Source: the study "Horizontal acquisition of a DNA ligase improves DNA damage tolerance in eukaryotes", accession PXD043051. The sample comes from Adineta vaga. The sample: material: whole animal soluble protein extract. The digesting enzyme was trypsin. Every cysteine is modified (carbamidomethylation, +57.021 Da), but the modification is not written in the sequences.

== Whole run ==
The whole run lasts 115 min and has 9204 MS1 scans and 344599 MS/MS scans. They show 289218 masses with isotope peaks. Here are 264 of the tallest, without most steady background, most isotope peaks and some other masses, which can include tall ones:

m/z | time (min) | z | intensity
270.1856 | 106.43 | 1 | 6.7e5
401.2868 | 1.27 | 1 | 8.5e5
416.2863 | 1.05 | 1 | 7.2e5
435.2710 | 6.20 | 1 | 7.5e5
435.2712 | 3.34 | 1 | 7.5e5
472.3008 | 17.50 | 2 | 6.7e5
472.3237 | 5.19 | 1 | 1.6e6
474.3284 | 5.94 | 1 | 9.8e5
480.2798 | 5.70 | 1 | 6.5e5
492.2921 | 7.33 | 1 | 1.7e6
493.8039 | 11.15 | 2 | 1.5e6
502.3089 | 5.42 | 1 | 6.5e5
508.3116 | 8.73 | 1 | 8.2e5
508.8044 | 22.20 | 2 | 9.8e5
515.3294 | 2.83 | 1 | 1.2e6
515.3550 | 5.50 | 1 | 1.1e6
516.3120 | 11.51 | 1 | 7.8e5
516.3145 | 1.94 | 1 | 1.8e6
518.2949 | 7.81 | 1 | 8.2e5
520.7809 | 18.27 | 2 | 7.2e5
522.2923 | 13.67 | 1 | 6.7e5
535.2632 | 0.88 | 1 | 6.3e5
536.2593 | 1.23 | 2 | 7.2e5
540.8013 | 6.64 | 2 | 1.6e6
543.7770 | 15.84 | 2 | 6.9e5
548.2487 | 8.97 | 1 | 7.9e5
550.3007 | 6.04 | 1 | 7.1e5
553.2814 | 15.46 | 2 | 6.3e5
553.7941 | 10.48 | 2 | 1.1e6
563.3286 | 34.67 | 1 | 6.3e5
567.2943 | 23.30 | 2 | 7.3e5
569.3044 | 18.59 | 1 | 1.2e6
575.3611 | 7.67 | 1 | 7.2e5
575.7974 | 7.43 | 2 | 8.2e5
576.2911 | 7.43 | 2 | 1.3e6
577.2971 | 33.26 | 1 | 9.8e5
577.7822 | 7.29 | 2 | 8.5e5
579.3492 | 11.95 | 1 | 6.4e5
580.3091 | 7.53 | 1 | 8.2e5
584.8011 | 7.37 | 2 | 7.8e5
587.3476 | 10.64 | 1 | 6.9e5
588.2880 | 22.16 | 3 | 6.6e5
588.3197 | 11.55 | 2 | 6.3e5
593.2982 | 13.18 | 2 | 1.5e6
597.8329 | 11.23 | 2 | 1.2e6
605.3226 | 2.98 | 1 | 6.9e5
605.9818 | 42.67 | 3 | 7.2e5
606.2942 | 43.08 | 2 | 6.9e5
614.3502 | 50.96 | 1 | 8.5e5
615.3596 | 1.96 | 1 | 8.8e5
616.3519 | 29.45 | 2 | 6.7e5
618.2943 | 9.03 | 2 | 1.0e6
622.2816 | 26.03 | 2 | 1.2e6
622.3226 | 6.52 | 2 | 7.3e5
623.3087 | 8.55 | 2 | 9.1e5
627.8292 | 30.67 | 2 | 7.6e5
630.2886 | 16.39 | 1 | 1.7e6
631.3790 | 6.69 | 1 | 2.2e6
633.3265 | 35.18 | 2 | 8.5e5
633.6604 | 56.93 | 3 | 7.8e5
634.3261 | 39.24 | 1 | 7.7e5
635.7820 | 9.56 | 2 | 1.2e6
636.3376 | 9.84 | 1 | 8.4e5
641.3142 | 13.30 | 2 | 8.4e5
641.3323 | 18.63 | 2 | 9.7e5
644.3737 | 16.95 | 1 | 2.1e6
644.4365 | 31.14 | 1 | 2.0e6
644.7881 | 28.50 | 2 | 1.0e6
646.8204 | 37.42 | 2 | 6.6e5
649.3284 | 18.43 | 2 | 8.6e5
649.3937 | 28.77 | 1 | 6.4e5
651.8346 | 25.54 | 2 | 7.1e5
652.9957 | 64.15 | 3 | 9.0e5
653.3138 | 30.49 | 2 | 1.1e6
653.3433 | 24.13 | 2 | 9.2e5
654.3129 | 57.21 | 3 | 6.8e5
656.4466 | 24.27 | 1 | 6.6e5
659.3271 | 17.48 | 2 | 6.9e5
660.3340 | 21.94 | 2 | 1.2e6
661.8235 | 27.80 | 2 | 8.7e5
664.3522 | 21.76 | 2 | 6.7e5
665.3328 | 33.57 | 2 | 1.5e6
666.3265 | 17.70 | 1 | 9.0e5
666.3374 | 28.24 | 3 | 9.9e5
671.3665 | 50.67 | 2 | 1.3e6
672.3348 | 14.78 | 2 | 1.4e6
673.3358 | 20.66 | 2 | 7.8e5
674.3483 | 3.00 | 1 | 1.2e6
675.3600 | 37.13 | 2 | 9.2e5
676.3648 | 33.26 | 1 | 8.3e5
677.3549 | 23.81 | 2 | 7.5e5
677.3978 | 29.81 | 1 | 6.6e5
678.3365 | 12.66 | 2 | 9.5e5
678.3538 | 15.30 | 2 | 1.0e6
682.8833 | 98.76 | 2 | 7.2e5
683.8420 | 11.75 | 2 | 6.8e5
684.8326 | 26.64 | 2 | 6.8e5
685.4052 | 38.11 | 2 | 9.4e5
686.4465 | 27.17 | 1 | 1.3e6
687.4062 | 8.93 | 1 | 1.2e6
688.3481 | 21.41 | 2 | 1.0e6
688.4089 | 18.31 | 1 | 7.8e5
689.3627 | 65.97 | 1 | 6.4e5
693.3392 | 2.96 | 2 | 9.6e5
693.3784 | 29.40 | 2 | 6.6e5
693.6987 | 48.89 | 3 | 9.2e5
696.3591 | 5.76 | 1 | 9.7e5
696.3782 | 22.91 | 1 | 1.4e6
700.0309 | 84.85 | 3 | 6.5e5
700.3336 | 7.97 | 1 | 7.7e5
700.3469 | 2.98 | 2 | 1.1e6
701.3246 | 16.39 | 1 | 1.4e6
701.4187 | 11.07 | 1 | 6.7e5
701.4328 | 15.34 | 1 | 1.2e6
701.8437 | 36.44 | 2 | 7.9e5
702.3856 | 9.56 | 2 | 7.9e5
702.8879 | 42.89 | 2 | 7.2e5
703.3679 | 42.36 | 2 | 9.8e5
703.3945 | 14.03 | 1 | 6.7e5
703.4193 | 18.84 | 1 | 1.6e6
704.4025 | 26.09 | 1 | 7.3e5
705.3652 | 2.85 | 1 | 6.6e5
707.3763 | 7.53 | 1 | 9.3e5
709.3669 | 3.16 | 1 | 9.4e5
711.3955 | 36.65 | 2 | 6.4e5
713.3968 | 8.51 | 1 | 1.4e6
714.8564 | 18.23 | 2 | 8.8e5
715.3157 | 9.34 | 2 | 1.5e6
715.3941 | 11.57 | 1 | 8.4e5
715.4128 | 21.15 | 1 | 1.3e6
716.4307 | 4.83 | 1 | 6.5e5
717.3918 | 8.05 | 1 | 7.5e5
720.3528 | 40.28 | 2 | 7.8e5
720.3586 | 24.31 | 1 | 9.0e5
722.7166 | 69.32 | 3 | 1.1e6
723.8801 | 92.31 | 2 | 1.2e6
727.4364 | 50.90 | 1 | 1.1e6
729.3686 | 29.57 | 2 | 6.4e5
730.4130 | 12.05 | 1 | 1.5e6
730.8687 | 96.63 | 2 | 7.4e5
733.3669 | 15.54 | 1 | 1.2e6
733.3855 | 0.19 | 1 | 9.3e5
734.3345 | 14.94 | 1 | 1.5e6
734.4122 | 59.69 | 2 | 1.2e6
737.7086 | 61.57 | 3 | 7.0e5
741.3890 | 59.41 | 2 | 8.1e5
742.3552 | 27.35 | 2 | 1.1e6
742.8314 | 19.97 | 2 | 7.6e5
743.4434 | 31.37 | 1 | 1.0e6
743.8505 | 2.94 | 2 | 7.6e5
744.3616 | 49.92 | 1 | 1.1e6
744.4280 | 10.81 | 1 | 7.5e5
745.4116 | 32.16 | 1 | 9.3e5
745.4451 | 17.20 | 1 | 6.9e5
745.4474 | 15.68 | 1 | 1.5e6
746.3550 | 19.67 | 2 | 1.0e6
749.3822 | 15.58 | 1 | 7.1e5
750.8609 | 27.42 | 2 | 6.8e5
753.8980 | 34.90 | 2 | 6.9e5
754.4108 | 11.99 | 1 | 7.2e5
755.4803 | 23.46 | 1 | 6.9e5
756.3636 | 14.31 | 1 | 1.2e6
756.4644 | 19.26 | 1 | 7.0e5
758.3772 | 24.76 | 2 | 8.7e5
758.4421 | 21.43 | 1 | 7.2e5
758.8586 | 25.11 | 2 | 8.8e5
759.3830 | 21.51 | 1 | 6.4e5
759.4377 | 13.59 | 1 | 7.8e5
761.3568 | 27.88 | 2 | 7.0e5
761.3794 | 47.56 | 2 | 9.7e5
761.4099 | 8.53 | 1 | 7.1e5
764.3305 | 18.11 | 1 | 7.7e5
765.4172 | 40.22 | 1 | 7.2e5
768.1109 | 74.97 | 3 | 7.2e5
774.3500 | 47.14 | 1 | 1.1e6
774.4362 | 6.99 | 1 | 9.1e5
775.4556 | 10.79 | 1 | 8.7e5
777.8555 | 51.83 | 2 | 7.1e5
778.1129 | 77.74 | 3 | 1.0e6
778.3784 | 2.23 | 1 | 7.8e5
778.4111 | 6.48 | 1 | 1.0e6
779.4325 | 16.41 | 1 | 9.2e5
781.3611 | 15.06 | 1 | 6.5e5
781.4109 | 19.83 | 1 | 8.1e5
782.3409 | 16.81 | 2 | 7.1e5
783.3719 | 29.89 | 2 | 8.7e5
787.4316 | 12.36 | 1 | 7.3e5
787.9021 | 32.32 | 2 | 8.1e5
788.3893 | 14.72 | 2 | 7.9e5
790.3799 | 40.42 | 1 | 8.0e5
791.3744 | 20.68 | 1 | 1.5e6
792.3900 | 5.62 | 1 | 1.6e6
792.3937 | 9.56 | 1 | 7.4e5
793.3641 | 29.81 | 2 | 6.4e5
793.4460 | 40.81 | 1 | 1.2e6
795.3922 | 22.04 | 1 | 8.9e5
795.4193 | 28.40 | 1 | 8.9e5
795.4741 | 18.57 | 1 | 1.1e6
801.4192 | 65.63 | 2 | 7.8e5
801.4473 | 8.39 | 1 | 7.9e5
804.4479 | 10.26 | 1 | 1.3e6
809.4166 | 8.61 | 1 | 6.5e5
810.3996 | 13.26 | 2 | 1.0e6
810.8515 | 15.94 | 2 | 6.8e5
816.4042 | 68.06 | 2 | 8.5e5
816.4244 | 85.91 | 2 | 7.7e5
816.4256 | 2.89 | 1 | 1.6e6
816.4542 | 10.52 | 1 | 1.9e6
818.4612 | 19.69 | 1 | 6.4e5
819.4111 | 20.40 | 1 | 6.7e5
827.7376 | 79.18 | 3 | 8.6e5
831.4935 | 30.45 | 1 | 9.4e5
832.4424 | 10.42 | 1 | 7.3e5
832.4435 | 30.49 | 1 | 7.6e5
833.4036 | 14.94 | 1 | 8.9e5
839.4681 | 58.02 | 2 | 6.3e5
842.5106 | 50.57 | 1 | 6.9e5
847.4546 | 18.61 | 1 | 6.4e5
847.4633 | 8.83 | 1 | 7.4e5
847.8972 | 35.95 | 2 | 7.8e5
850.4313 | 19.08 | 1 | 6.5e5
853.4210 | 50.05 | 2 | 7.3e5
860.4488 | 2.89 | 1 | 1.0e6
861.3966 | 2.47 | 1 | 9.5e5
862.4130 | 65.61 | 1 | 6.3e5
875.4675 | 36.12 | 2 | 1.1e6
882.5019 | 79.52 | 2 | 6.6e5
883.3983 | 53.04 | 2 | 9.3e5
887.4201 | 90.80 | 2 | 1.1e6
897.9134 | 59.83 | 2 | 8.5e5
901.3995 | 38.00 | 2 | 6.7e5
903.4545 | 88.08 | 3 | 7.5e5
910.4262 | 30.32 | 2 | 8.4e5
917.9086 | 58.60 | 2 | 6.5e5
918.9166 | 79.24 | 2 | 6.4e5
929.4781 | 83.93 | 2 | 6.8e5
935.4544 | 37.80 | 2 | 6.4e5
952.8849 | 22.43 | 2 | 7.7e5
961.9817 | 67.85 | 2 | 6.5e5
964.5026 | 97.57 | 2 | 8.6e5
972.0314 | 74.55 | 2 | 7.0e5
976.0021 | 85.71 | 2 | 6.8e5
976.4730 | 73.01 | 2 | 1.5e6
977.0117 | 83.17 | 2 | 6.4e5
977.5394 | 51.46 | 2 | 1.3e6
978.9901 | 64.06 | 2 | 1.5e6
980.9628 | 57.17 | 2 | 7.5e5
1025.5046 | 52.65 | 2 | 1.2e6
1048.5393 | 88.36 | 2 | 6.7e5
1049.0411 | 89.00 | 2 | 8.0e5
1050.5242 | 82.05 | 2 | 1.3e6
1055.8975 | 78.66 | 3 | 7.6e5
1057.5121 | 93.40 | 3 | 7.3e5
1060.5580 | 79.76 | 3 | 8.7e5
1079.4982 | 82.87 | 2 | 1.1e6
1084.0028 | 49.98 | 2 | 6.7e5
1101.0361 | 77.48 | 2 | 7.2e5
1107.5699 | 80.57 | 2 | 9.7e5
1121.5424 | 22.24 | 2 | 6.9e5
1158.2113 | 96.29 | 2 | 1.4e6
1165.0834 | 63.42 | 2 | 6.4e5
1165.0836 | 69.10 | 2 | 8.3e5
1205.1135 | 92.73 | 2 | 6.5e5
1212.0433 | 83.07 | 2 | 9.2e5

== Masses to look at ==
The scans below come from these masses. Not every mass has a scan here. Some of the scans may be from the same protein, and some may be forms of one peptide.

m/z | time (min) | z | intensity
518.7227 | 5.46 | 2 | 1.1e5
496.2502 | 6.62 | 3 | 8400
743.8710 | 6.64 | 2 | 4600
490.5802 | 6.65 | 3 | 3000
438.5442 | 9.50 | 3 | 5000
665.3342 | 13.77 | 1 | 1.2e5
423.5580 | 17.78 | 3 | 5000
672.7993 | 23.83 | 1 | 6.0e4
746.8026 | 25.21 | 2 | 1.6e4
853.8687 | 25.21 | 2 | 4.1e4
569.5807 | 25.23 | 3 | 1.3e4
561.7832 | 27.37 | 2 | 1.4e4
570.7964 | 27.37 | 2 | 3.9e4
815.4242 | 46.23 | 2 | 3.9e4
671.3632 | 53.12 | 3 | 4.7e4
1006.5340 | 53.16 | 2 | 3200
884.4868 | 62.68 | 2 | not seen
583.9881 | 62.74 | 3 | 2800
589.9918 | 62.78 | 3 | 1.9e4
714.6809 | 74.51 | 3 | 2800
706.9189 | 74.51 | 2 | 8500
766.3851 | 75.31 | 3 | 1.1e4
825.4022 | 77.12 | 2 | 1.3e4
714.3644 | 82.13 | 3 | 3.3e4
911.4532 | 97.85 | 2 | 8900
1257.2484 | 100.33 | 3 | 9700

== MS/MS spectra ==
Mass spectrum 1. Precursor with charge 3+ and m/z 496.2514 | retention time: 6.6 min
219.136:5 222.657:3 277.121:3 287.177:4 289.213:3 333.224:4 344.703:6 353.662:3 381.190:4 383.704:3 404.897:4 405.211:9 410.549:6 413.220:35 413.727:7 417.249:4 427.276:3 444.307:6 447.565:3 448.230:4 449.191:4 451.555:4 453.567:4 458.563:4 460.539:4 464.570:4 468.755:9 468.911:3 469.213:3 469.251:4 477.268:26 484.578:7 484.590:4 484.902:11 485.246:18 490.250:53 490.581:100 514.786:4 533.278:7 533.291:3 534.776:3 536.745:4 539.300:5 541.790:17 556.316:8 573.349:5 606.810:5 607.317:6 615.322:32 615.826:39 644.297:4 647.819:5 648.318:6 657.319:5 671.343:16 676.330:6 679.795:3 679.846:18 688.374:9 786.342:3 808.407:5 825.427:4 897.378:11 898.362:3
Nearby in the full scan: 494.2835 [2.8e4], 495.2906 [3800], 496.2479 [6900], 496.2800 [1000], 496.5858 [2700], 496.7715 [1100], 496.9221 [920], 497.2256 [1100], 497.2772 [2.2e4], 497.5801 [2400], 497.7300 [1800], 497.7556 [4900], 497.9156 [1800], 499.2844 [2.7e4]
Annotated peaks: {"490.581": "parent-NH3+++", "490.250": "parent-H2O+++", "615.826": "y9++ iso1", "413.220": "y6++", "615.322": "y9++", "477.268": "y7++", "679.846": "y10++", "541.790": "y8++", "671.343": "y5-NH3+", "897.378": "b7-NH3+", "468.755": "y7-NH3++", "688.374": "y5+", "405.211": "internal FEK", "556.316": "y4-NH3+", "533.278": "y8-NH3++", "444.307": "y3+", "410.549": "y9+++", "607.317": "y9-NH3++ iso1", "648.318": "b10-H2O++ iso1", "647.819": "b10-H2O++", "573.349": "y4+", "606.810": "y9-NH3++", "808.407": "y6-NH3+", "644.297": "b5-H2O+", "287.177": "y4++", "449.191": "b7-NH3++", "825.427": "y6+", "453.567": "y10+++", "381.190": "internal KHD", "427.276": "y3-NH3+", "277.121": "internal EF", "222.657": "y3++"}
Top hit: QEFEKHDELRR (0.99)
From: TATA-binding protein interacting (TIP20) domain-containing protein (BJG266_LOCUS14315, A0A814JMV6, Adineta steineri)

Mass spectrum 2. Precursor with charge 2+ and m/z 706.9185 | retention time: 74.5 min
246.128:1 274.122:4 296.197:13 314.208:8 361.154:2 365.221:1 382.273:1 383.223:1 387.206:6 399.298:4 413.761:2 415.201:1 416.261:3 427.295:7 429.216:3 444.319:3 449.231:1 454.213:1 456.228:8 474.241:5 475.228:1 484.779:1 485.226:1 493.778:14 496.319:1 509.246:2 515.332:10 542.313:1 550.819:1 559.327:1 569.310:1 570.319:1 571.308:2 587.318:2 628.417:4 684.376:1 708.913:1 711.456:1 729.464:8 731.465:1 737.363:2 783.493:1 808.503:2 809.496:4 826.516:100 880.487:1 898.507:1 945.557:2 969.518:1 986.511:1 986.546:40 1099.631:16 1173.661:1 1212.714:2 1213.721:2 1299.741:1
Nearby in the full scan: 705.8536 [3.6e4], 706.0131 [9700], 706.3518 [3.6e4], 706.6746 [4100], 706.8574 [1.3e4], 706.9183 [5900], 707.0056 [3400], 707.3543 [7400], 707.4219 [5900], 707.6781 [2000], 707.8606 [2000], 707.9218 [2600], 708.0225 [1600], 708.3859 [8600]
Annotated peaks: {"826.516": "y7+", "986.546": "y8+", "1099.631": "y9+", "493.778": "y8++", "296.197": "b3-H2O+", "515.332": "y4+", "729.464": "y6+", "314.208": "b3+", "427.295": "b4+", "387.206": "internal ILC", "474.241": "internal SILC", "809.496": "y7-NH3+", "399.298": "a4+", "274.122": "internal LC", "628.417": "y5+", "416.261": "y3+", "413.761": "y7++", "808.503": "y7-H2O+", "1213.721": "y10+ iso1", "587.318": "b5+", "1212.714": "y10+", "969.518": "y8-NH3+", "246.128": "internal LC-CO", "559.327": "a5+", "684.376": "b6+", "1299.741": "y11+", "569.310": "b5-H2O+", "711.456": "y6-H2O+", "898.507": "b8+"}
Top hit: LSILCPTIVLQR (0.99)
From: TATA-binding protein interacting (TIP20) domain-containing protein (BJG266_LOCUS14315, A0A814JMV6, Adineta steineri)

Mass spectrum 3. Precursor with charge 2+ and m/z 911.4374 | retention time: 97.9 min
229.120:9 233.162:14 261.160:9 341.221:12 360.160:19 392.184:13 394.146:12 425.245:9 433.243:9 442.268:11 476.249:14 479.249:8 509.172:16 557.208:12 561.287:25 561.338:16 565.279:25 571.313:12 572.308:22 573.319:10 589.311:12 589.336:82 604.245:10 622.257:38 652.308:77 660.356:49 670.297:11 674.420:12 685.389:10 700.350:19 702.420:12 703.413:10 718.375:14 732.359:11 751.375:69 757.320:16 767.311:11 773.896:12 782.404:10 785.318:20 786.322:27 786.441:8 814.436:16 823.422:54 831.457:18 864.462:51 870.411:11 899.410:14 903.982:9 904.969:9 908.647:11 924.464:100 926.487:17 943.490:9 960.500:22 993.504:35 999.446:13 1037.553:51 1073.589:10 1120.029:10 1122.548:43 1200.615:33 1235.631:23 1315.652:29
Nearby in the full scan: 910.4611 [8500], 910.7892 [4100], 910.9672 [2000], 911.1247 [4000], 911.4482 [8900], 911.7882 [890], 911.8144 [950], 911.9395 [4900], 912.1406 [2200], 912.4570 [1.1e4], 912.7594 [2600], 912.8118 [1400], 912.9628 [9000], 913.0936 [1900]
Annotated peaks: {"924.464": "y8+", "823.422": "y7+", "1037.553": "y9+", "660.356": "y6+", "622.257": "b5+", "1200.615": "y10+", "1315.652": "y11+", "561.287": "y5+", "785.318": "b6+", "360.160": "b3+", "509.172": "internal DMFD", "757.320": "a6+", "999.446": "b8+", "392.184": "internal DYL", "557.208": "internal MFDY", "394.146": "internal DMF", "767.311": "b6-H2O+", "604.245": "b5-H2O+", "229.120": "b2+"}
Top hit: LDMFDYLTYVEDGLK (0.99)
From: TATA-binding protein interacting (TIP20) domain-containing protein (BJG266_LOCUS14315, A0A814JMV6, Adineta steineri)

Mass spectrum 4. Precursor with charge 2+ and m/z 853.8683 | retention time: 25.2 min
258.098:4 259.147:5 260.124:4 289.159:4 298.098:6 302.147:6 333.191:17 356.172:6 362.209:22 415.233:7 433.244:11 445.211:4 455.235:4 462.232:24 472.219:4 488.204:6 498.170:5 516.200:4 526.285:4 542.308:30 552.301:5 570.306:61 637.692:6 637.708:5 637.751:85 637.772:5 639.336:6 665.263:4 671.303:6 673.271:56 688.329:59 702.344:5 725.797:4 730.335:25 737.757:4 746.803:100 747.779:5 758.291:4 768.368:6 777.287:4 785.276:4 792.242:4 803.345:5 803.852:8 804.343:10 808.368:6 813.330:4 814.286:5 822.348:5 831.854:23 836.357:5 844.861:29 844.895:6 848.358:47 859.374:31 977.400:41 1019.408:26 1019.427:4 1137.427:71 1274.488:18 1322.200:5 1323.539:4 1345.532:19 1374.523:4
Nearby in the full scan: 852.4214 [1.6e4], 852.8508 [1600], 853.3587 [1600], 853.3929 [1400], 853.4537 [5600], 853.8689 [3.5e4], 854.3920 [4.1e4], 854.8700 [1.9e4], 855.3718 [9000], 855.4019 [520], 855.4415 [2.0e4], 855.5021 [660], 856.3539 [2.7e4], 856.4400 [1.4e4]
Annotated peaks: {"746.803": "y12++", "637.751": "y10++", "1137.427": "y9+", "570.306": "b5+", "688.329": "y6+", "673.271": "y11++", "848.358": "y7+", "977.400": "y8+", "859.374": "b7+", "542.308": "a5+", "844.861": "parent-H2O++", "1019.408": "b8+", "730.335": "b6+", "462.232": "y4+", "362.209": "b3+", "1345.532": "y11+", "1274.488": "y10+", "333.191": "y3+", "433.244": "b4+", "803.852": "y13++ iso1", "415.233": "b4-H2O+", "298.098": "internal HC", "671.303": "y6-NH3+", "356.172": "internal FAH", "803.345": "y13++", "552.301": "b5-H2O+", "702.344": "a6+", "516.200": "internal FAHC", "445.211": "y4-NH3+"}
Top hit: TLFAHCECPEEGTR (0.99)
From: TATA-binding protein interacting (TIP20) domain-containing protein (BJG266_LOCUS14315, A0A814JMV6, Adineta steineri)

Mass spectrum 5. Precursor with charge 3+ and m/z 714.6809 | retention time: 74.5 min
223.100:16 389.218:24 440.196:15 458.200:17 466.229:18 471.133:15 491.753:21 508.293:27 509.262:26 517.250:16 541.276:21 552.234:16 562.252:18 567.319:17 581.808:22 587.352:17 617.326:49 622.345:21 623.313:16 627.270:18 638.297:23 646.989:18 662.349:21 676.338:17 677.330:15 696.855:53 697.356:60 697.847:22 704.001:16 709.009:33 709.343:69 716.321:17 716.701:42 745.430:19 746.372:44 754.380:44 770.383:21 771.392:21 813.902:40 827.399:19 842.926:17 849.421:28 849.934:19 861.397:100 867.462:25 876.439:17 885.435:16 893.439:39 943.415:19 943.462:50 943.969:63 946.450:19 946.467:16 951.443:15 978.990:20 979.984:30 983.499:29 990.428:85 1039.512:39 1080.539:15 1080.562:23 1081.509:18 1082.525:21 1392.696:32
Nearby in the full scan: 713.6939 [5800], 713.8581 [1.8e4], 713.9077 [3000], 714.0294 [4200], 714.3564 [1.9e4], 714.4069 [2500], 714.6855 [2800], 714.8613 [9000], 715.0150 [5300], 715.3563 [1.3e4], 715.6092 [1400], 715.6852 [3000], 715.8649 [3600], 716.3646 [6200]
Annotated peaks: {"861.397": "y7+", "990.428": "y8+", "709.343": "parent-NH3+++ iso1", "617.326": "y5+", "754.380": "b6+", "746.372": "y6+", "1039.512": "b9+", "709.009": "parent-NH3+++", "867.462": "b7+", "389.218": "y3+", "638.297": "y11++", "491.753": "b8++", "946.467": "y16++"}
Top hit: SYIKDFLN[+0.9840]GLEDEDIDVR (0.98)
From: TATA-binding protein interacting (TIP20) domain-containing protein (BJG266_LOCUS14315, A0A814JMV6, Adineta steineri)

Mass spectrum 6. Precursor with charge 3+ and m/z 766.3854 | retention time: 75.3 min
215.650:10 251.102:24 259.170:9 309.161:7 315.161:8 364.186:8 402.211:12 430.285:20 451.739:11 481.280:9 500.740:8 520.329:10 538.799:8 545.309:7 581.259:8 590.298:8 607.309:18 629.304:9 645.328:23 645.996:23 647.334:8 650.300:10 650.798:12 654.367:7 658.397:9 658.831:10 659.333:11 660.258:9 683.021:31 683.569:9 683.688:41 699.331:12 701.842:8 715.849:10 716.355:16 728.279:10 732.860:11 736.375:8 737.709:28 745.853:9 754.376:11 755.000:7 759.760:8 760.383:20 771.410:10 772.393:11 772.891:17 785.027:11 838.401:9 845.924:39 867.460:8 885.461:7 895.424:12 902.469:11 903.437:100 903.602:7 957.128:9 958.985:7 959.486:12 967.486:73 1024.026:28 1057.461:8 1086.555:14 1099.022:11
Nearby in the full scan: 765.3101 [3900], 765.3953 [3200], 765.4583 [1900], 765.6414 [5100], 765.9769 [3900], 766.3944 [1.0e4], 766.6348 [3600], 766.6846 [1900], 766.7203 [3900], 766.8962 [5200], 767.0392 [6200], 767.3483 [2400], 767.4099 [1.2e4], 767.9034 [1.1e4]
Relative to scan 5, this peptide measures about 155.11 Da heavier. Shared peaks include scan 5's b6+ and b7+. Shifted by that mass, divided by the ion's charge: scan 5's y11++ to 715.849 (y12++ here), y16++ to 1024.026 (y17++ here).
Annotated peaks: {"903.437": "y15++", "967.486": "y16++", "845.924": "y14++", "683.021": "y17+++", "1024.026": "y17++", "251.102": "b2+", "645.328": "y16+++", "760.383": "parent-H2O+++", "430.285": "y3+", "607.309": "b5+", "772.891": "y13++ iso1", "716.355": "y12++ iso1", "902.469": "y7+", "451.739": "y7++", "754.376": "b6+", "772.393": "y13++", "659.333": "y11++ iso1", "215.650": "y3++", "658.831": "y11++", "715.849": "y12++", "658.397": "y5+", "867.460": "b7+", "364.186": "b3+", "500.740": "y8-NH3++", "736.375": "b6-H2O+", "545.309": "y4+"}
Top hit: SYIKDFLNGLEDEDIDVRR (0.99)
From: TATA-binding protein interacting (TIP20) domain-containing protein (BJG266_LOCUS14315, A0A814JMV6, Adineta steineri)

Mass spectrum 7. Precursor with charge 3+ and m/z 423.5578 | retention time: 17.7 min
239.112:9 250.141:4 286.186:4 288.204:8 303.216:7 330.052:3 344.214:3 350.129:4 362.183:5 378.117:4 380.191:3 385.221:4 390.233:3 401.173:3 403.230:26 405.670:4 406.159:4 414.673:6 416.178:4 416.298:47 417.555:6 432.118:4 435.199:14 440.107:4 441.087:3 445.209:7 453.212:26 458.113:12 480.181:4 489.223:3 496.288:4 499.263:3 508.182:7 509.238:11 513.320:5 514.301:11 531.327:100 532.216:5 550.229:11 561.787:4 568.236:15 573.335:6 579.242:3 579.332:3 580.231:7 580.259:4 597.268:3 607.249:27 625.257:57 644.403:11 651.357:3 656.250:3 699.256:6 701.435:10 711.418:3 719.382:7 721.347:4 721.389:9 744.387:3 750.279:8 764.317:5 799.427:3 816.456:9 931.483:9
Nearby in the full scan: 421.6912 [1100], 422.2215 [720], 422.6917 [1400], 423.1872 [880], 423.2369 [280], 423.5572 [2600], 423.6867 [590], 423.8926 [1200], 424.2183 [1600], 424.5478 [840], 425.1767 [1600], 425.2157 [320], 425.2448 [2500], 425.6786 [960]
Annotated peaks: {"531.327": "y4+", "625.257": "b6+", "416.298": "y3+", "607.249": "b6-H2O+", "453.212": "b4+", "568.236": "b5+", "435.199": "b4-H2O+", "550.229": "b5-H2O+", "514.301": "y4-NH3+", "644.403": "y5+", "701.435": "y6+", "931.483": "y8+", "239.112": "b2+", "816.456": "y7+", "303.216": "y2+", "417.555": "parent-H2O+++", "513.320": "y4-H2O+", "561.787": "b10++", "286.186": "y2-NH3+", "385.221": "internal DLR", "799.427": "y7-NH3+"}
Top hit: HTVDDGLDLRK (0.99)
From: TATA-binding protein interacting (TIP20) domain-containing protein (BJG266_LOCUS14315, A0A814JMV6, Adineta steineri)

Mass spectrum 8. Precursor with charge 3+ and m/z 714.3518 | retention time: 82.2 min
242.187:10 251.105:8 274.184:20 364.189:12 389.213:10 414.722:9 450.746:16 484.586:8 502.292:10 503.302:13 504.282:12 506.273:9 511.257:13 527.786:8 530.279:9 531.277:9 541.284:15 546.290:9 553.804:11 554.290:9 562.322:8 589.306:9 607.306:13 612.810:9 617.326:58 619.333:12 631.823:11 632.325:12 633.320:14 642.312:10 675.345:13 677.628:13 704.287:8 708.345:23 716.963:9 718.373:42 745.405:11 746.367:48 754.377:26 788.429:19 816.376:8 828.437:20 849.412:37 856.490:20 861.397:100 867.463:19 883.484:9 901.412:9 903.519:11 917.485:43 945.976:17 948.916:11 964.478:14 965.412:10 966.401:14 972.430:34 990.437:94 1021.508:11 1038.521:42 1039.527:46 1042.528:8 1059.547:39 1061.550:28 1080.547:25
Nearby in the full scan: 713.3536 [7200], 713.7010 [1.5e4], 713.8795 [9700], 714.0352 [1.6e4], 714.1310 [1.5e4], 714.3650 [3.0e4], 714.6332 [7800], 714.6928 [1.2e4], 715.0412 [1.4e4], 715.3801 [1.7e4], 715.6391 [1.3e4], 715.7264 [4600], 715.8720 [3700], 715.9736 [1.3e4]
Compared with scan 5, this peptide measures about 0.99 Da lighter. Shared peaks include scan 5's b6+, b7+, y3+, y5+, y6+, y7+ and y8+. Moved by the same mass, divided by the ion's charge: scan 5's b9+ to 1038.521, y16++ to 945.976.
Annotated peaks: {"861.397": "y7+", "990.437": "y8+", "617.326": "y5+", "746.367": "y6+", "1039.527": "b9+ iso1", "1038.521": "b9+", "972.430": "y8-H2O+", "754.377": "b6+", "708.345": "parent-H2O+++", "274.184": "y2+", "867.463": "b7+", "945.976": "y16++", "964.478": "b8-NH3+", "511.257": "b9-NH3++", "607.306": "b5+", "504.282": "internal IKDF", "632.325": "b11-NH3++", "364.189": "b3+", "631.823": "b11-H2O++", "1021.508": "b9-NH3+", "502.292": "y4+", "389.213": "y3+", "242.187": "internal IK", "589.306": "b5-H2O+", "816.376": "y14-H2O++", "251.105": "b2+"}
Top hit: SYIKDFLNGLEDEDIDVR (0.99)
From: TATA-binding protein interacting (TIP20) domain-containing protein (BJG266_LOCUS14315, A0A814JMV6, Adineta steineri)

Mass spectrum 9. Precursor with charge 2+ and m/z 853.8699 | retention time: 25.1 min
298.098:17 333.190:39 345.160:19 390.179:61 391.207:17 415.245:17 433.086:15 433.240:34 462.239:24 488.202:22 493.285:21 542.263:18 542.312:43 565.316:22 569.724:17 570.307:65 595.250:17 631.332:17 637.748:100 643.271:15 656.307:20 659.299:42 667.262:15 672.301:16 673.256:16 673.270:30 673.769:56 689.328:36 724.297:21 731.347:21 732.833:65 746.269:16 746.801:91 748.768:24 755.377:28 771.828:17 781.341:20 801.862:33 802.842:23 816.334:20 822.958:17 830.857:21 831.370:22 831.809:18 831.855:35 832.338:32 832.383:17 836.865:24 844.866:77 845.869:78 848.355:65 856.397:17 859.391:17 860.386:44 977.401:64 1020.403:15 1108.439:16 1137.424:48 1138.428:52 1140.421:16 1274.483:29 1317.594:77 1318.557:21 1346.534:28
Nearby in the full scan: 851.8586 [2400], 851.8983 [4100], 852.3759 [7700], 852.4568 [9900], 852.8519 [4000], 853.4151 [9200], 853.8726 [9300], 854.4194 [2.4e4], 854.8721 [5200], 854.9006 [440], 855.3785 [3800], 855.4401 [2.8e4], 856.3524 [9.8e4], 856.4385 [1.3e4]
Same precursor as scan 4 and at about the same time. Shared peaks include scan 4's y4+, y7+, y8+, y9+, y10+, y10++, y11++ and y12++.
Annotated peaks: {"637.748": "y10++", "746.801": "y12++", "844.866": "parent-H2O++", "570.307": "b5+", "848.355": "y7+", "977.401": "y8+", "1138.428": "y9+ iso1", "1137.424": "y9+", "542.312": "a5+", "333.190": "y3+", "433.240": "b4+", "673.270": "y11++", "1274.483": "y10+", "462.239": "y4+", "859.391": "b7+"}
Top hit: TLFAHCECPEEGTR (0.99)
From: TATA-binding protein interacting (TIP20) domain-containing protein (BJG266_LOCUS14315, A0A814JMV6, Adineta steineri)

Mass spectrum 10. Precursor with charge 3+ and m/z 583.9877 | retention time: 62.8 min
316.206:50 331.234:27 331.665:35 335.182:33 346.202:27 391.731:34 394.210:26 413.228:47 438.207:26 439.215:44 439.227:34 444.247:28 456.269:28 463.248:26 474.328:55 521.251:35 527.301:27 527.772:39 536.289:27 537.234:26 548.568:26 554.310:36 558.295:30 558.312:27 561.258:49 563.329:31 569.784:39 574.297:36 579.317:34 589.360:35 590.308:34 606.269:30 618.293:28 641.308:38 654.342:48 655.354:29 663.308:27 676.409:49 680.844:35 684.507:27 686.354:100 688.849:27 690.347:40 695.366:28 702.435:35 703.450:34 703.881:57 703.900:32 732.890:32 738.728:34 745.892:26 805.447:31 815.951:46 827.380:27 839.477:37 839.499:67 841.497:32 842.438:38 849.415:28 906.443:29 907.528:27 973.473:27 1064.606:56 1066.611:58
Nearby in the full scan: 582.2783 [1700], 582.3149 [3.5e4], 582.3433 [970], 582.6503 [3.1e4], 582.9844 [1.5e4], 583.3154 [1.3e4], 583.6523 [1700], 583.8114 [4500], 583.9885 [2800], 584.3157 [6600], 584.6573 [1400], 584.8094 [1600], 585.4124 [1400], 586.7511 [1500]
Annotated peaks: {"686.354": "b6+", "839.499": "y7+", "703.881": "y12++", "1064.606": "y9+", "474.328": "y4+", "316.206": "a3+", "654.342": "y11++", "702.435": "y6+", "589.360": "y5+", "558.295": "b5+", "695.366": "y12-NH3++", "745.892": "b13++"}
Top hit: FT[-18.0106]IVDQPQHIDTILK (0.85)
From: TATA-binding protein interacting (TIP20) domain-containing protein (BJG266_LOCUS14315, A0A814JMV6, Adineta steineri)

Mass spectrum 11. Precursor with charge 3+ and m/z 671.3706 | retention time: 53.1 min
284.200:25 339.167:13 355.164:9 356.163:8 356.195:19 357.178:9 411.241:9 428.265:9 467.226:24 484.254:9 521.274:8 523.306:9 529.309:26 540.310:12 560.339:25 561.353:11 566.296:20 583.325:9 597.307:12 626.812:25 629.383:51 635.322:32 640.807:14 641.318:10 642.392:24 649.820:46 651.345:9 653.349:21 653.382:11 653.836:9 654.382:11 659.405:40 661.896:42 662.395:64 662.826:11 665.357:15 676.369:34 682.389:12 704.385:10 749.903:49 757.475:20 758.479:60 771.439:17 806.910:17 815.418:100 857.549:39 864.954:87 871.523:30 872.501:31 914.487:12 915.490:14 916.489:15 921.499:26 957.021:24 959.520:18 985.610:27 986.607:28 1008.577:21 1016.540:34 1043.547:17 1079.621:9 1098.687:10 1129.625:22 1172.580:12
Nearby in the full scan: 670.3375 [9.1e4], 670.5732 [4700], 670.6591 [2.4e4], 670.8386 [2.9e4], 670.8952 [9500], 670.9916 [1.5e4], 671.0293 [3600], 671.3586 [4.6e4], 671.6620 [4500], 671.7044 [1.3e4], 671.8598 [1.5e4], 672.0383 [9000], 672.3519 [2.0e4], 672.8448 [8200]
Annotated peaks: {"815.418": "y14++", "864.954": "y15++", "629.383": "y5+", "749.903": "y13++", "676.369": "y12++", "871.523": "y7+", "921.499": "y16++", "284.200": "b3+", "957.021": "y17++", "1008.577": "y8+", "757.475": "y6+", "806.910": "y14-NH3++", "665.357": "parent-H2O+++", "916.489": "b9-H2O+ iso1", "915.490": "b9-H2O+", "540.310": "y9++", "1079.621": "y9+"}
Top hit: VALVMFNSAAHNKPMLIR (0.99)
From: TATA-binding protein interacting (TIP20) domain-containing protein (BJG266_LOCUS14315, A0A814JMV6, Adineta steineri)
Apparently also in the isolation window: QNLQVVVQIATK (2+, m/z 670.90): b3+ 356.195, b4+ 484.254, y5+ 560.339, b5+ 583.325, b6+ 682.389, y7+ 758.479, y8+ 857.549, y9+ 985.610, y10+ 1098.687

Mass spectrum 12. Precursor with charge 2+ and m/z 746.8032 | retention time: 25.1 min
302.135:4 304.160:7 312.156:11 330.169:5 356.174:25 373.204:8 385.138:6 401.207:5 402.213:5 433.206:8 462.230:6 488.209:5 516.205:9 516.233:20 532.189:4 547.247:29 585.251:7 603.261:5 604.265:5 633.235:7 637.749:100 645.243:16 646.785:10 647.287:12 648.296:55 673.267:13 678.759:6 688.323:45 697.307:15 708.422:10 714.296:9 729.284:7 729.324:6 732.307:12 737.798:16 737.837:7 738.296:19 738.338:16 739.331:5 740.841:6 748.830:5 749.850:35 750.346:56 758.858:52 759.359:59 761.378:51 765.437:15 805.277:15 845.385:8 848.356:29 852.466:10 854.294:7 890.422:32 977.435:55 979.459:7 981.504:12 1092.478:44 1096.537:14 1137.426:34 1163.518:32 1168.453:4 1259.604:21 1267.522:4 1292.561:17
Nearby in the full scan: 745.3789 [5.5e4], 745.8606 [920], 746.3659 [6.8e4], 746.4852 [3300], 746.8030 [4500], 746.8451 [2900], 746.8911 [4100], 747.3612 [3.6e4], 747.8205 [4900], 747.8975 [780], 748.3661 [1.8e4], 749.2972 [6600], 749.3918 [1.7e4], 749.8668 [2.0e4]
Compared with scan 4, the neutral mass is about 214.13 Da lighter. The two peak together, so the shorter may have broken off the longer in the ion source. Recurring here: scan 4's y4+, y6+, y7+, y9+, y10++ and y11++. Shifted by that mass: that scan's b5+ to 356.174 (b3+ here), b6+ to 516.205 (b4+ here), b7+ to 645.243 (b5+ here), b8+ to 805.277 (b6+ here).
Annotated peaks: {"637.749": "y10++", "688.323": "y6+", "1137.426": "y9+", "848.356": "y7+", "356.174": "b3+", "738.296": "parent-NH3++", "737.798": "parent-H2O++", "645.243": "b5+", "805.277": "b6+", "673.267": "y11++", "516.205": "b4+", "462.230": "y4+", "488.209": "a4+"}
Top hit: FAHCECPEEGTR (0.99)
From: TATA-binding protein interacting (TIP20) domain-containing protein (BJG266_LOCUS14315, A0A814JMV6, Adineta steineri)

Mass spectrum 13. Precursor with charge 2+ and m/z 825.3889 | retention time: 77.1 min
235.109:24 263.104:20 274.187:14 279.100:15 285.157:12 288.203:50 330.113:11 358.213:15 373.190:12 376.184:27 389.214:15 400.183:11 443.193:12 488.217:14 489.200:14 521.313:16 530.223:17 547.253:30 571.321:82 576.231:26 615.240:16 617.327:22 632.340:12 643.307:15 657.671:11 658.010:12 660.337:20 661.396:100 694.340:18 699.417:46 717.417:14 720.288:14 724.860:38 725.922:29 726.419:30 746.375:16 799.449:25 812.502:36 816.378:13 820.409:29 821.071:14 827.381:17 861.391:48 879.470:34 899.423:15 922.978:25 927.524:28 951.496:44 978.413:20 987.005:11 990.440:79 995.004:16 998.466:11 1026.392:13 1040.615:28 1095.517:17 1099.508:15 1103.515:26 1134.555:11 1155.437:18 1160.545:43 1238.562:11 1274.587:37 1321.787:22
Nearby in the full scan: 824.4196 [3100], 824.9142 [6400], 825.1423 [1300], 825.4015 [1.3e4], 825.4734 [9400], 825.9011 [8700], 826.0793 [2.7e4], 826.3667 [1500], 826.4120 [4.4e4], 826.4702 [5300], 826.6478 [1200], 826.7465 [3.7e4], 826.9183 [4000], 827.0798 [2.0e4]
Relative to scan 8, this peptide measures about 491.27 Da lighter. Shared peaks include that scan's y2+, y3+, y5+, y6+, y7+ and y8+. Shifted by that mass: that scan's b6+ to 263.104 (b2+ here), b7+ to 376.184 (b3+ here), b9+ to 547.253 (b5+ here).
Annotated peaks: {"990.440": "y8+", "861.391": "y7+", "1160.545": "y10+", "1274.587": "y11+", "547.253": "b5+", "376.184": "b3+", "1103.515": "y9+", "235.109": "a2+", "617.327": "y5+", "660.337": "b6+", "263.104": "b2+", "694.340": "y12++", "530.223": "b5-NH3+", "746.375": "y6+", "389.214": "y3+", "643.307": "b6-NH3+", "274.187": "y2+", "816.378": "parent-H2O++", "632.340": "a6+", "285.157": "internal LNG"}
Top hit: DFLNGLEDEDIDVR (0.99)
From: TATA-binding protein interacting (TIP20) domain-containing protein (BJG266_LOCUS14315, A0A814JMV6, Adineta steineri)

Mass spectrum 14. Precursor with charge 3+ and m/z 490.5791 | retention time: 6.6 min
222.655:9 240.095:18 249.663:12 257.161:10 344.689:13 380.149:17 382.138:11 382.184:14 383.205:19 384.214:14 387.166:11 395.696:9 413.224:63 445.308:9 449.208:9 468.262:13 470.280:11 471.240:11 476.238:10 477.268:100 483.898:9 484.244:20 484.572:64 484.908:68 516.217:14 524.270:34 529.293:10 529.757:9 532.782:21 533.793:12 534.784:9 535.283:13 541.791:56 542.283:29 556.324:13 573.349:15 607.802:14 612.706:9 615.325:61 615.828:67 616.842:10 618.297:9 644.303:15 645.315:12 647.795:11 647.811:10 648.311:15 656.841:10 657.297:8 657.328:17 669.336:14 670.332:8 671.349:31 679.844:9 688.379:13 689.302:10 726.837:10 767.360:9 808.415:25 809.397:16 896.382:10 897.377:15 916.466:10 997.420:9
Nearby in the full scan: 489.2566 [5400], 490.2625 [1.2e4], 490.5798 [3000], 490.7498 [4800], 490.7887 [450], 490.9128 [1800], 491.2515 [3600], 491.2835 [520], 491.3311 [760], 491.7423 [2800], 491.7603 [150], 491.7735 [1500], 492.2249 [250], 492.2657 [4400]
Relative to scan 1, this peptide measures about 17.02 Da lighter. The peaks in common include that scan's y3++, y4+, y5+, y6++, y7++, y8++, y9++ and y10++.
Annotated peaks: {"477.268": "y7++", "484.908": "parent-NH3+++", "615.828": "y9++ iso1", "484.572": "parent-H2O+++", "413.224": "y6++", "615.325": "y9++", "541.791": "y8++", "671.349": "y5-NH3+", "808.415": "y6-NH3+", "532.782": "y8-H2O++", "648.311": "b10++", "573.349": "y4+", "897.377": "b7+", "556.324": "y4-NH3+", "688.379": "y5+", "468.262": "y7-H2O++", "344.689": "y5++", "382.138": "internal HDE", "222.655": "y3++", "679.844": "y10++"}
Top hit: [-17.0265]-QEFEKHDELRR (0.99)
From: TATA-binding protein interacting (TIP20) domain-containing protein (BJG266_LOCUS14315, A0A814JMV6, Adineta steineri)

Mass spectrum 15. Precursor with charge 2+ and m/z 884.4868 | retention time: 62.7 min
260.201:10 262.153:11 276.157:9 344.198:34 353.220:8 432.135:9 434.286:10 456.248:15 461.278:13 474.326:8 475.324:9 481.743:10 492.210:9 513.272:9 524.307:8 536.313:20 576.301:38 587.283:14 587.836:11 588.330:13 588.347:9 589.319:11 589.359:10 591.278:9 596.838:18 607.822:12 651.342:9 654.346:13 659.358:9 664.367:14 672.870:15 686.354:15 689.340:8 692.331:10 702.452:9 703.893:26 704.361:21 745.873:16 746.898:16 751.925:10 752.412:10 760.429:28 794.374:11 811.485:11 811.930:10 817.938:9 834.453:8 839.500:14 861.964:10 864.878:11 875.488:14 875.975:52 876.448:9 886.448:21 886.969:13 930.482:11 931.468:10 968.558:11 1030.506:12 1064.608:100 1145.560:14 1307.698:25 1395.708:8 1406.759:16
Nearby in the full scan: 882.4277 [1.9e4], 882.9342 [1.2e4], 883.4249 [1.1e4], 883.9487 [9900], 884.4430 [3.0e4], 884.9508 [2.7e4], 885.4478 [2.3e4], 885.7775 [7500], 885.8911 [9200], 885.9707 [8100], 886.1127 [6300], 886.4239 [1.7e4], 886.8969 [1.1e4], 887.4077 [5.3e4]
Relative to scan 10, the neutral mass is about 18.02 Da heavier. Recurring here: that scan's y4+, y5+, y6+, y7+, y9+, y11++ and y12++. Moved by the same mass: scan 10's b5+ to 576.301, b6+ to 704.361.
Annotated peaks: {"1064.608": "y9+", "875.975": "parent-NH3++", "576.301": "b5+", "344.198": "b3-H2O+", "760.429": "y13++", "703.893": "y12++", "1307.698": "y11+", "704.361": "b6+", "596.838": "y10++", "745.873": "b13-H2O++", "1406.759": "y12+", "686.354": "b6-H2O+", "456.248": "internal IVDQ", "875.488": "parent-H2O++", "839.500": "y7+", "654.346": "y11++", "461.278": "b4+", "588.330": "y10-NH3++", "587.836": "y10-H2O++", "589.359": "y5+", "260.201": "y2+", "751.925": "y13-NH3++", "702.452": "y6+", "689.340": "b12-H2O++", "474.326": "y4+", "1395.708": "b12+"}
Top hit: FTIVDQPQHIDTILK (0.99)
From: TATA-binding protein interacting (TIP20) domain-containing protein (BJG266_LOCUS14315, A0A814JMV6, Adineta steineri)

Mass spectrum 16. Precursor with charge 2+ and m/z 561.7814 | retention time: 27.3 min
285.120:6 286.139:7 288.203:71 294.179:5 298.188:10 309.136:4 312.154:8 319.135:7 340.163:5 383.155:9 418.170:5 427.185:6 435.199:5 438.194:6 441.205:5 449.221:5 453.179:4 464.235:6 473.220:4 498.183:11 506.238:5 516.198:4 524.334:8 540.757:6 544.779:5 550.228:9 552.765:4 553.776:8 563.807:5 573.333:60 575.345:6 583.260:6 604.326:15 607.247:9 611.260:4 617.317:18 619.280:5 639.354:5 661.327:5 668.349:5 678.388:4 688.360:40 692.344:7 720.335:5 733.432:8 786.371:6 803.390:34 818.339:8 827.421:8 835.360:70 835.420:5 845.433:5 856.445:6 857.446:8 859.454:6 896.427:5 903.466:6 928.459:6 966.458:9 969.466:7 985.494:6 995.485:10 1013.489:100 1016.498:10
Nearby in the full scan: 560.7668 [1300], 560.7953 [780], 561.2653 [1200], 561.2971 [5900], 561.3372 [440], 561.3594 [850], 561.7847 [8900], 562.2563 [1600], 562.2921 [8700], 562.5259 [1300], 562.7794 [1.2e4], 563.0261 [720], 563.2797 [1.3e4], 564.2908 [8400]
Annotated peaks: {"288.203": "y2+", "835.360": "b8+", "573.333": "y5+", "688.360": "y6+", "803.390": "y7+", "550.228": "b5+", "607.247": "b6+", "286.139": "internal DGL", "786.371": "y7-NH3+", "985.494": "y9+", "720.335": "b7+", "435.199": "b4+"}
Top hit: HT[-18.0106]VDDGLDLR (0.85)
From: TATA-binding protein interacting (TIP20) domain-containing protein (BJG266_LOCUS14315, A0A814JMV6, Adineta steineri)

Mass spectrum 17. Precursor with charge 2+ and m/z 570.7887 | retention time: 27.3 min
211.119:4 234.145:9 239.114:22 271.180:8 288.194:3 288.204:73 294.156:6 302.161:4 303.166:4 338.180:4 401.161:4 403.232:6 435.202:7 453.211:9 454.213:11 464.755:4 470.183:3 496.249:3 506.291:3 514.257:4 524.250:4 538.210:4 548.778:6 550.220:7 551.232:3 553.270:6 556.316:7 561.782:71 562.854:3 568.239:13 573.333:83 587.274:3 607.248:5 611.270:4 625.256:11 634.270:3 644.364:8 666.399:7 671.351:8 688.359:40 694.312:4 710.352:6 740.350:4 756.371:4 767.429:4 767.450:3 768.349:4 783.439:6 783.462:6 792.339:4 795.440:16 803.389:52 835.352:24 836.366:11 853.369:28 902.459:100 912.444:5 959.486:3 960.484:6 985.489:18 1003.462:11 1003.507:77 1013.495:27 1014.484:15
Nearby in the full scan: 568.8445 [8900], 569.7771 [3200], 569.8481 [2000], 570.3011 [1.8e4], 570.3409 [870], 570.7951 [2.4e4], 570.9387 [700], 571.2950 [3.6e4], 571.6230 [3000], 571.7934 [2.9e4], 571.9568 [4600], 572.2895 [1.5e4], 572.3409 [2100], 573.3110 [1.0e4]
Relative to scan 16, this peptide measures about 18.01 Da heavier. Recurring here: scan 16's y2+, y5+, y6+ and y7+. Moved by the same mass: that scan's b4+ to 453.211, b5+ to 568.239, b6+ to 625.256, b8+ to 853.369, y9+ to 1003.507.
Annotated peaks: {"902.459": "y8+", "573.333": "y5+", "1003.507": "y9+", "288.204": "y2+", "561.782": "parent-H2O++", "803.389": "y7+", "688.359": "y6+", "853.369": "b8+", "835.352": "b8-H2O+", "239.114": "b2+", "985.489": "y9-H2O+", "568.239": "b5+", "625.256": "b6+", "453.211": "b4+", "271.180": "y2-NH3+", "550.220": "b5-H2O+", "435.202": "b4-H2O+", "556.316": "y5-NH3+", "403.232": "y3+", "607.248": "b6-H2O+", "211.119": "a2+", "338.180": "b3+"}
Top hit: HTVDDGLDLR (0.99)
From: TATA-binding protein interacting (TIP20) domain-containing protein (BJG266_LOCUS14315, A0A814JMV6, Adineta steineri)

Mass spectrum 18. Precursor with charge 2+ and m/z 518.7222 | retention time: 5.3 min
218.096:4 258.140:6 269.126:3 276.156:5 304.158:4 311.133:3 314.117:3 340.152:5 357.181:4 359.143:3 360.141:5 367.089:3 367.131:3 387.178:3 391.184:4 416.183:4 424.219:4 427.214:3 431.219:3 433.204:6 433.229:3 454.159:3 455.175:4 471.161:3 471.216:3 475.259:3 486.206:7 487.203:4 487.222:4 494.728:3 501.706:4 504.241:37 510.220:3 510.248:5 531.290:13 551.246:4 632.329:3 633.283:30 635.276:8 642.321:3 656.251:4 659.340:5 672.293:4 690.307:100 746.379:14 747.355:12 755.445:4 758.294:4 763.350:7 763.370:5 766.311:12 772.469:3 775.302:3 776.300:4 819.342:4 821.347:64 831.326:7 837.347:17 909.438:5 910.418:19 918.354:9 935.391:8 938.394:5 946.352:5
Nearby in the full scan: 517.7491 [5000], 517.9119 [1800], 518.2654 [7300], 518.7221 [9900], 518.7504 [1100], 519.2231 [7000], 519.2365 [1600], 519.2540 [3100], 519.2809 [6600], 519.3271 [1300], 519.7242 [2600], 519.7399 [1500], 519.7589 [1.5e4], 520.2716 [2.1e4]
Annotated peaks: no assignments
Top hit: no confident match

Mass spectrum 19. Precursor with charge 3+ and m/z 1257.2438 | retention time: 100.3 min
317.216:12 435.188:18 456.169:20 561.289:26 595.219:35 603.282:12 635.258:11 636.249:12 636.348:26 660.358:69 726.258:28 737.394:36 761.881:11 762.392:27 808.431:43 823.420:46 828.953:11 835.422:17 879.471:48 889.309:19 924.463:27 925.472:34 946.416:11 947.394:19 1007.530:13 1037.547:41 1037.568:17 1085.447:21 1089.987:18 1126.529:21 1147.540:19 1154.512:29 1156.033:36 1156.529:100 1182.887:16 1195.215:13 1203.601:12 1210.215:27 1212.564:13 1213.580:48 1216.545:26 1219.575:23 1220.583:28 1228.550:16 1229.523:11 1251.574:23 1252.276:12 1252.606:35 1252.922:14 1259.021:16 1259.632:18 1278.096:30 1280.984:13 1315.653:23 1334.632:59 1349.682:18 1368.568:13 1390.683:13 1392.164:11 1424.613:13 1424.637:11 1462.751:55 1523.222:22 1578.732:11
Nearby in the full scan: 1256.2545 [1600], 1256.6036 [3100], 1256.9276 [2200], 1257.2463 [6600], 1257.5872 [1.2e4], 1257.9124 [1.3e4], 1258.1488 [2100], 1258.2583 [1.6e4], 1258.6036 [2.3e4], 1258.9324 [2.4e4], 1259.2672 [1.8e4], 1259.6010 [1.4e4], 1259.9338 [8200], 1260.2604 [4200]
Against scan 3, the neutral mass is about 1947.85 Da heavier. Shared peaks include scan 3's y5+, y6+, y7+, y8+, y9+ and y11+.
Annotated peaks: {"660.358": "y6+", "823.420": "y7+", "1037.547": "y9+", "595.219": "b5+", "1154.512": "b19++", "726.258": "b6+", "924.463": "y8+", "1216.545": "b10+", "561.289": "y5+", "1315.653": "y11+", "1251.574": "parent-NH3+++", "1085.447": "b9-H2O+", "889.309": "b7+", "435.188": "b4+", "1390.683": "y23++", "317.216": "y3+"}
Top hit: AAYECMYTLLDTCLDKLDMFDYLTYVEDGLK (0.90)
From: TATA-binding protein interacting (TIP20) domain-containing protein (BJG266_LOCUS14315, A0A814JMV6, Adineta steineri)

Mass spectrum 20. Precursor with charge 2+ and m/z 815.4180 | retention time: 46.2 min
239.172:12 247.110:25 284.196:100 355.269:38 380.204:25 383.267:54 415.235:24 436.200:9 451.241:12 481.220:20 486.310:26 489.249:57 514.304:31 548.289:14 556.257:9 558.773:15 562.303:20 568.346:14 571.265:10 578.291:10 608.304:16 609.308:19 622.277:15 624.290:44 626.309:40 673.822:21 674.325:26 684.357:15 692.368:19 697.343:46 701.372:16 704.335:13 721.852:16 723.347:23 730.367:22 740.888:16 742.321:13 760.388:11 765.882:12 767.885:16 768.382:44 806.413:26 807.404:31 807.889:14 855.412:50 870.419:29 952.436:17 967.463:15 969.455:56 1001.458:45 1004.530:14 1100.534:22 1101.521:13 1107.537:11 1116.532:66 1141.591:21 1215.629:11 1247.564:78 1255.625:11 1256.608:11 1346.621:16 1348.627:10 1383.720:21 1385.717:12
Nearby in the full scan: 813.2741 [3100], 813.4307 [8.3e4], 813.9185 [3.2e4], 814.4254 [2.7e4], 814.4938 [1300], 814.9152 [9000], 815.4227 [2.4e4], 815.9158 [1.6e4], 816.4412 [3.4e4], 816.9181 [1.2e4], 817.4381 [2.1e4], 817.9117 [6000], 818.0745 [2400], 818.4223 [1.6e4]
Compared with scan 11, the neutral mass is about 382.27 Da lighter. Recurring here: scan 11's b3+. Moved by the same mass, divided by the ion's charge: that scan's y5+ to 247.110 (y2+ here), y7+ to 489.249 (y4+ here), y8+ to 626.309 (y5+ here), y9+ to 697.343 (y6+ here), y13++ to 558.773 (y10++ here).
Annotated peaks: {"284.196": "b3+", "1247.564": "y11+", "1116.532": "y10+", "489.249": "y4+", "969.455": "y9+", "383.267": "b4+", "855.412": "y8+", "697.343": "y6+", "624.290": "y11++", "768.382": "y7+", "626.309": "y5+", "355.269": "a4+", "514.304": "b5+", "674.325": "y12++ iso1", "486.310": "a5+", "806.413": "parent-H2O++", "247.110": "y2+", "380.204": "internal HNK", "415.235": "internal ALVM", "730.367": "y13++", "673.822": "y12++", "1141.591": "b11+", "1383.720": "b13+", "692.368": "b13++", "952.436": "y9-NH3+", "1346.621": "y12+", "740.888": "b14++", "721.852": "y13-NH3++", "558.773": "y10++", "1004.530": "b10+", "451.241": "internal AHNK", "765.882": "y14++", "1255.625": "b12+"}
Top hit: VALVMFNSAAHNKPM (0.99)
From: TATA-binding protein interacting (TIP20) domain-containing protein (BJG266_LOCUS14315, A0A814JMV6, Adineta steineri)

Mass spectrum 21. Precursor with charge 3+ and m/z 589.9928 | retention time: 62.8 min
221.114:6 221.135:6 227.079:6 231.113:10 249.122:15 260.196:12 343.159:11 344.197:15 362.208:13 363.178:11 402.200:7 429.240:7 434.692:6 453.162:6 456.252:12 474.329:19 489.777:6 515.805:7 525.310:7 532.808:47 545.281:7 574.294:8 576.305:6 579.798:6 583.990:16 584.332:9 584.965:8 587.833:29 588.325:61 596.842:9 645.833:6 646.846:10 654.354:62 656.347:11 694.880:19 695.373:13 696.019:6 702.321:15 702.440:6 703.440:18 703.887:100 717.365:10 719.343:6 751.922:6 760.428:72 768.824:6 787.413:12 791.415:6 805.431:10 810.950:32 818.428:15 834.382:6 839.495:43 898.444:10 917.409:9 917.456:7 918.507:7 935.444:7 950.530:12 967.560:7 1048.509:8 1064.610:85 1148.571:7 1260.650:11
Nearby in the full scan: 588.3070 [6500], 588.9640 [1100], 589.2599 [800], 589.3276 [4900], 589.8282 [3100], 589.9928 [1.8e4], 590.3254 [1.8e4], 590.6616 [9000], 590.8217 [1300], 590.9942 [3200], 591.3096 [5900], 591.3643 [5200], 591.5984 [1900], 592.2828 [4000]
Same neutral mass as scan 15, in a different charge state and at about the same time. Shared peaks include that scan's y4+, y6+, y7+, y9+, y10++, y11++, y12++ and y13++.
Annotated peaks: {"703.887": "y12++", "1064.610": "y9+", "760.428": "y13++", "654.354": "y11++", "588.325": "y10-NH3++", "532.808": "y9++", "839.495": "y7+", "810.950": "y14++", "587.833": "y10-H2O++", "694.880": "y12-H2O++", "474.329": "y4+", "583.990": "parent-H2O+++", "249.122": "b2+", "344.197": "b3-H2O+", "695.373": "y12-NH3++", "362.208": "b3+", "260.196": "y2+", "950.530": "y8-NH3+", "363.178": "internal PQH", "343.159": "internal VDQ", "231.113": "b2-H2O+", "596.842": "y10++", "967.560": "y8+", "576.305": "b5+", "645.833": "y11-NH3++", "702.440": "y6+", "751.922": "y13-NH3++"}
Top hit: FTIVDQPQHIDTILK (0.99)
From: TATA-binding protein interacting (TIP20) domain-containing protein (BJG266_LOCUS14315, A0A814JMV6, Adineta steineri)

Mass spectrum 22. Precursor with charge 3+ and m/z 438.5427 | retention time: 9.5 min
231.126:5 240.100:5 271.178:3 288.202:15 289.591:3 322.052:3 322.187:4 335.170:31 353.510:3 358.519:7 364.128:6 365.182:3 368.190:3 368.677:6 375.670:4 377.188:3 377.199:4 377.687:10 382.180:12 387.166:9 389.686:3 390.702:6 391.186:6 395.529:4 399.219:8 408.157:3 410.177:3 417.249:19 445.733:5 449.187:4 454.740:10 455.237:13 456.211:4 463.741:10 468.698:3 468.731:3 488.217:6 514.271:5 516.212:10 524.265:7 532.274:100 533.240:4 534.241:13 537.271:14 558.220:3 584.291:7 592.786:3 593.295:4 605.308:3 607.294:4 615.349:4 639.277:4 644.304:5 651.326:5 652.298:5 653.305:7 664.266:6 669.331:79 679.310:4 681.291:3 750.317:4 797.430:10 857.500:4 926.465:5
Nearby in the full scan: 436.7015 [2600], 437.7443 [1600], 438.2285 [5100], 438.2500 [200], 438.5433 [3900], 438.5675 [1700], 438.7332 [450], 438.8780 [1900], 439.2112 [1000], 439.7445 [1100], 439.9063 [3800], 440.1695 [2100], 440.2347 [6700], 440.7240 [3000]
Relative to scan 14, this peptide measures about 156.11 Da lighter. Shifted by that mass, divided by the ion's charge: that scan's y4+ to 417.249 (y3+ here), y5+ to 532.274 (y4+ here), y6++ to 335.170 (y5++ here), y7++ to 399.219 (y6++ here), y8++ to 463.741 (y7++ here).
Annotated peaks: {"532.274": "y4+", "669.331": "y5+", "335.170": "y5++", "417.249": "y3+", "288.202": "y2+", "537.271": "y8++", "797.430": "y6+", "463.741": "y7++", "454.740": "y7-H2O++", "399.219": "y6++", "358.519": "y8+++", "390.702": "y6-NH3++", "514.271": "y4-H2O+", "652.298": "y5-NH3+", "926.465": "y7+", "651.326": "y5-H2O+", "449.187": "b7++", "592.786": "y9-H2O++", "271.178": "y2-NH3+"}
Top hit: [-17.0265]-QEFEKHDELR (0.99)
From: TATA-binding protein interacting (TIP20) domain-containing protein (BJG266_LOCUS14315, A0A814JMV6, Adineta steineri)

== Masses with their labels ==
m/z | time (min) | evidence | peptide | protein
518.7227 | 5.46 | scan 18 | not assigned | -
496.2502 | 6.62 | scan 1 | QEFEKHDELRR | TATA-binding protein interacting (TIP20) domain-containing protein (A0A814JMV6)
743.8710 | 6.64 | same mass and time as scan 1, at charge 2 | QEFEKHDELRR | TATA-binding protein interacting (TIP20) domain-containing protein (A0A814JMV6)
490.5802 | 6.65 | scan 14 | [-17.0265]-QEFEKHDELRR | TATA-binding protein interacting (TIP20) domain-containing protein (A0A814JMV6)
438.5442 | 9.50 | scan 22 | [-17.0265]-QEFEKHDELR | TATA-binding protein interacting (TIP20) domain-containing protein (A0A814JMV6)
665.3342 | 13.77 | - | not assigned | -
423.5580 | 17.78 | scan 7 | HTVDDGLDLRK | TATA-binding protein interacting (TIP20) domain-containing protein (A0A814JMV6)
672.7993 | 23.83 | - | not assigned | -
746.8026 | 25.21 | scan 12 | FAHCECPEEGTR | TATA-binding protein interacting (TIP20) domain-containing protein (A0A814JMV6)
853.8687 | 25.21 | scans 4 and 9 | TLFAHCECPEEGTR | TATA-binding protein interacting (TIP20) domain-containing protein (A0A814JMV6)
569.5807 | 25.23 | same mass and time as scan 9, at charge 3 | TLFAHCECPEEGTR | TATA-binding protein interacting (TIP20) domain-containing protein (A0A814JMV6)
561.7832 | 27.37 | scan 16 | HT[-18.0106]VDDGLDLR | TATA-binding protein interacting (TIP20) domain-containing protein (A0A814JMV6)
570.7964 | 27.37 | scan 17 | HTVDDGLDLR | TATA-binding protein interacting (TIP20) domain-containing protein (A0A814JMV6)
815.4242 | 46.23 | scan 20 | VALVMFNSAAHNKPM | TATA-binding protein interacting (TIP20) domain-containing protein (A0A814JMV6)
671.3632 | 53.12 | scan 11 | VALVMFNSAAHNKPMLIR | TATA-binding protein interacting (TIP20) domain-containing protein (A0A814JMV6)
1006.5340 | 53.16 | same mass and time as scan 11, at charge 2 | VALVMFNSAAHNKPMLIR | TATA-binding protein interacting (TIP20) domain-containing protein (A0A814JMV6)
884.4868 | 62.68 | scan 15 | FTIVDQPQHIDTILK | TATA-binding protein interacting (TIP20) domain-containing protein (A0A814JMV6)
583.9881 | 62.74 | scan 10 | FT[-18.0106]IVDQPQHIDTILK | TATA-binding protein interacting (TIP20) domain-containing protein (A0A814JMV6)
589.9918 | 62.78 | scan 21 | FTIVDQPQHIDTILK | TATA-binding protein interacting (TIP20) domain-containing protein (A0A814JMV6)
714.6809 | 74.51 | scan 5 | SYIKDFLN[+0.9840]GLEDEDIDVR | TATA-binding protein interacting (TIP20) domain-containing protein (A0A814JMV6)
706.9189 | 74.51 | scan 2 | LSILCPTIVLQR | TATA-binding protein interacting (TIP20) domain-containing protein (A0A814JMV6)
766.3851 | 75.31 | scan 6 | SYIKDFLNGLEDEDIDVRR | TATA-binding protein interacting (TIP20) domain-containing protein (A0A814JMV6)
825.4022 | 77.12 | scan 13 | DFLNGLEDEDIDVR | TATA-binding protein interacting (TIP20) domain-containing protein (A0A814JMV6)
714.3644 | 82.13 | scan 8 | SYIKDFLNGLEDEDIDVR | TATA-binding protein interacting (TIP20) domain-containing protein (A0A814JMV6)
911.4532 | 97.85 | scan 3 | LDMFDYLTYVEDGLK | TATA-binding protein interacting (TIP20) domain-containing protein (A0A814JMV6)
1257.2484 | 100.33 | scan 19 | AAYECMYTLLDTCLDKLDMFDYLTYVEDGLK | TATA-binding protein interacting (TIP20) domain-containing protein (A0A814JMV6)

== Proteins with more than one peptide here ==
- Scans 1, 2, 3, 4, 5, 6, 7, 8, 9, 10, 11, 12, 13, 14, 15, 16, 17, 19, 20, 21 and 22: 15 peptides of TATA-binding protein interacting (TIP20) domain-containing protein (BJG266_LOCUS14315, A0A814JMV6, Adineta steineri). These scans cover residues 1039-1052, 1102-1153, 1184-1225, 1242-1253 and 1276-1286 of its 1352 residues.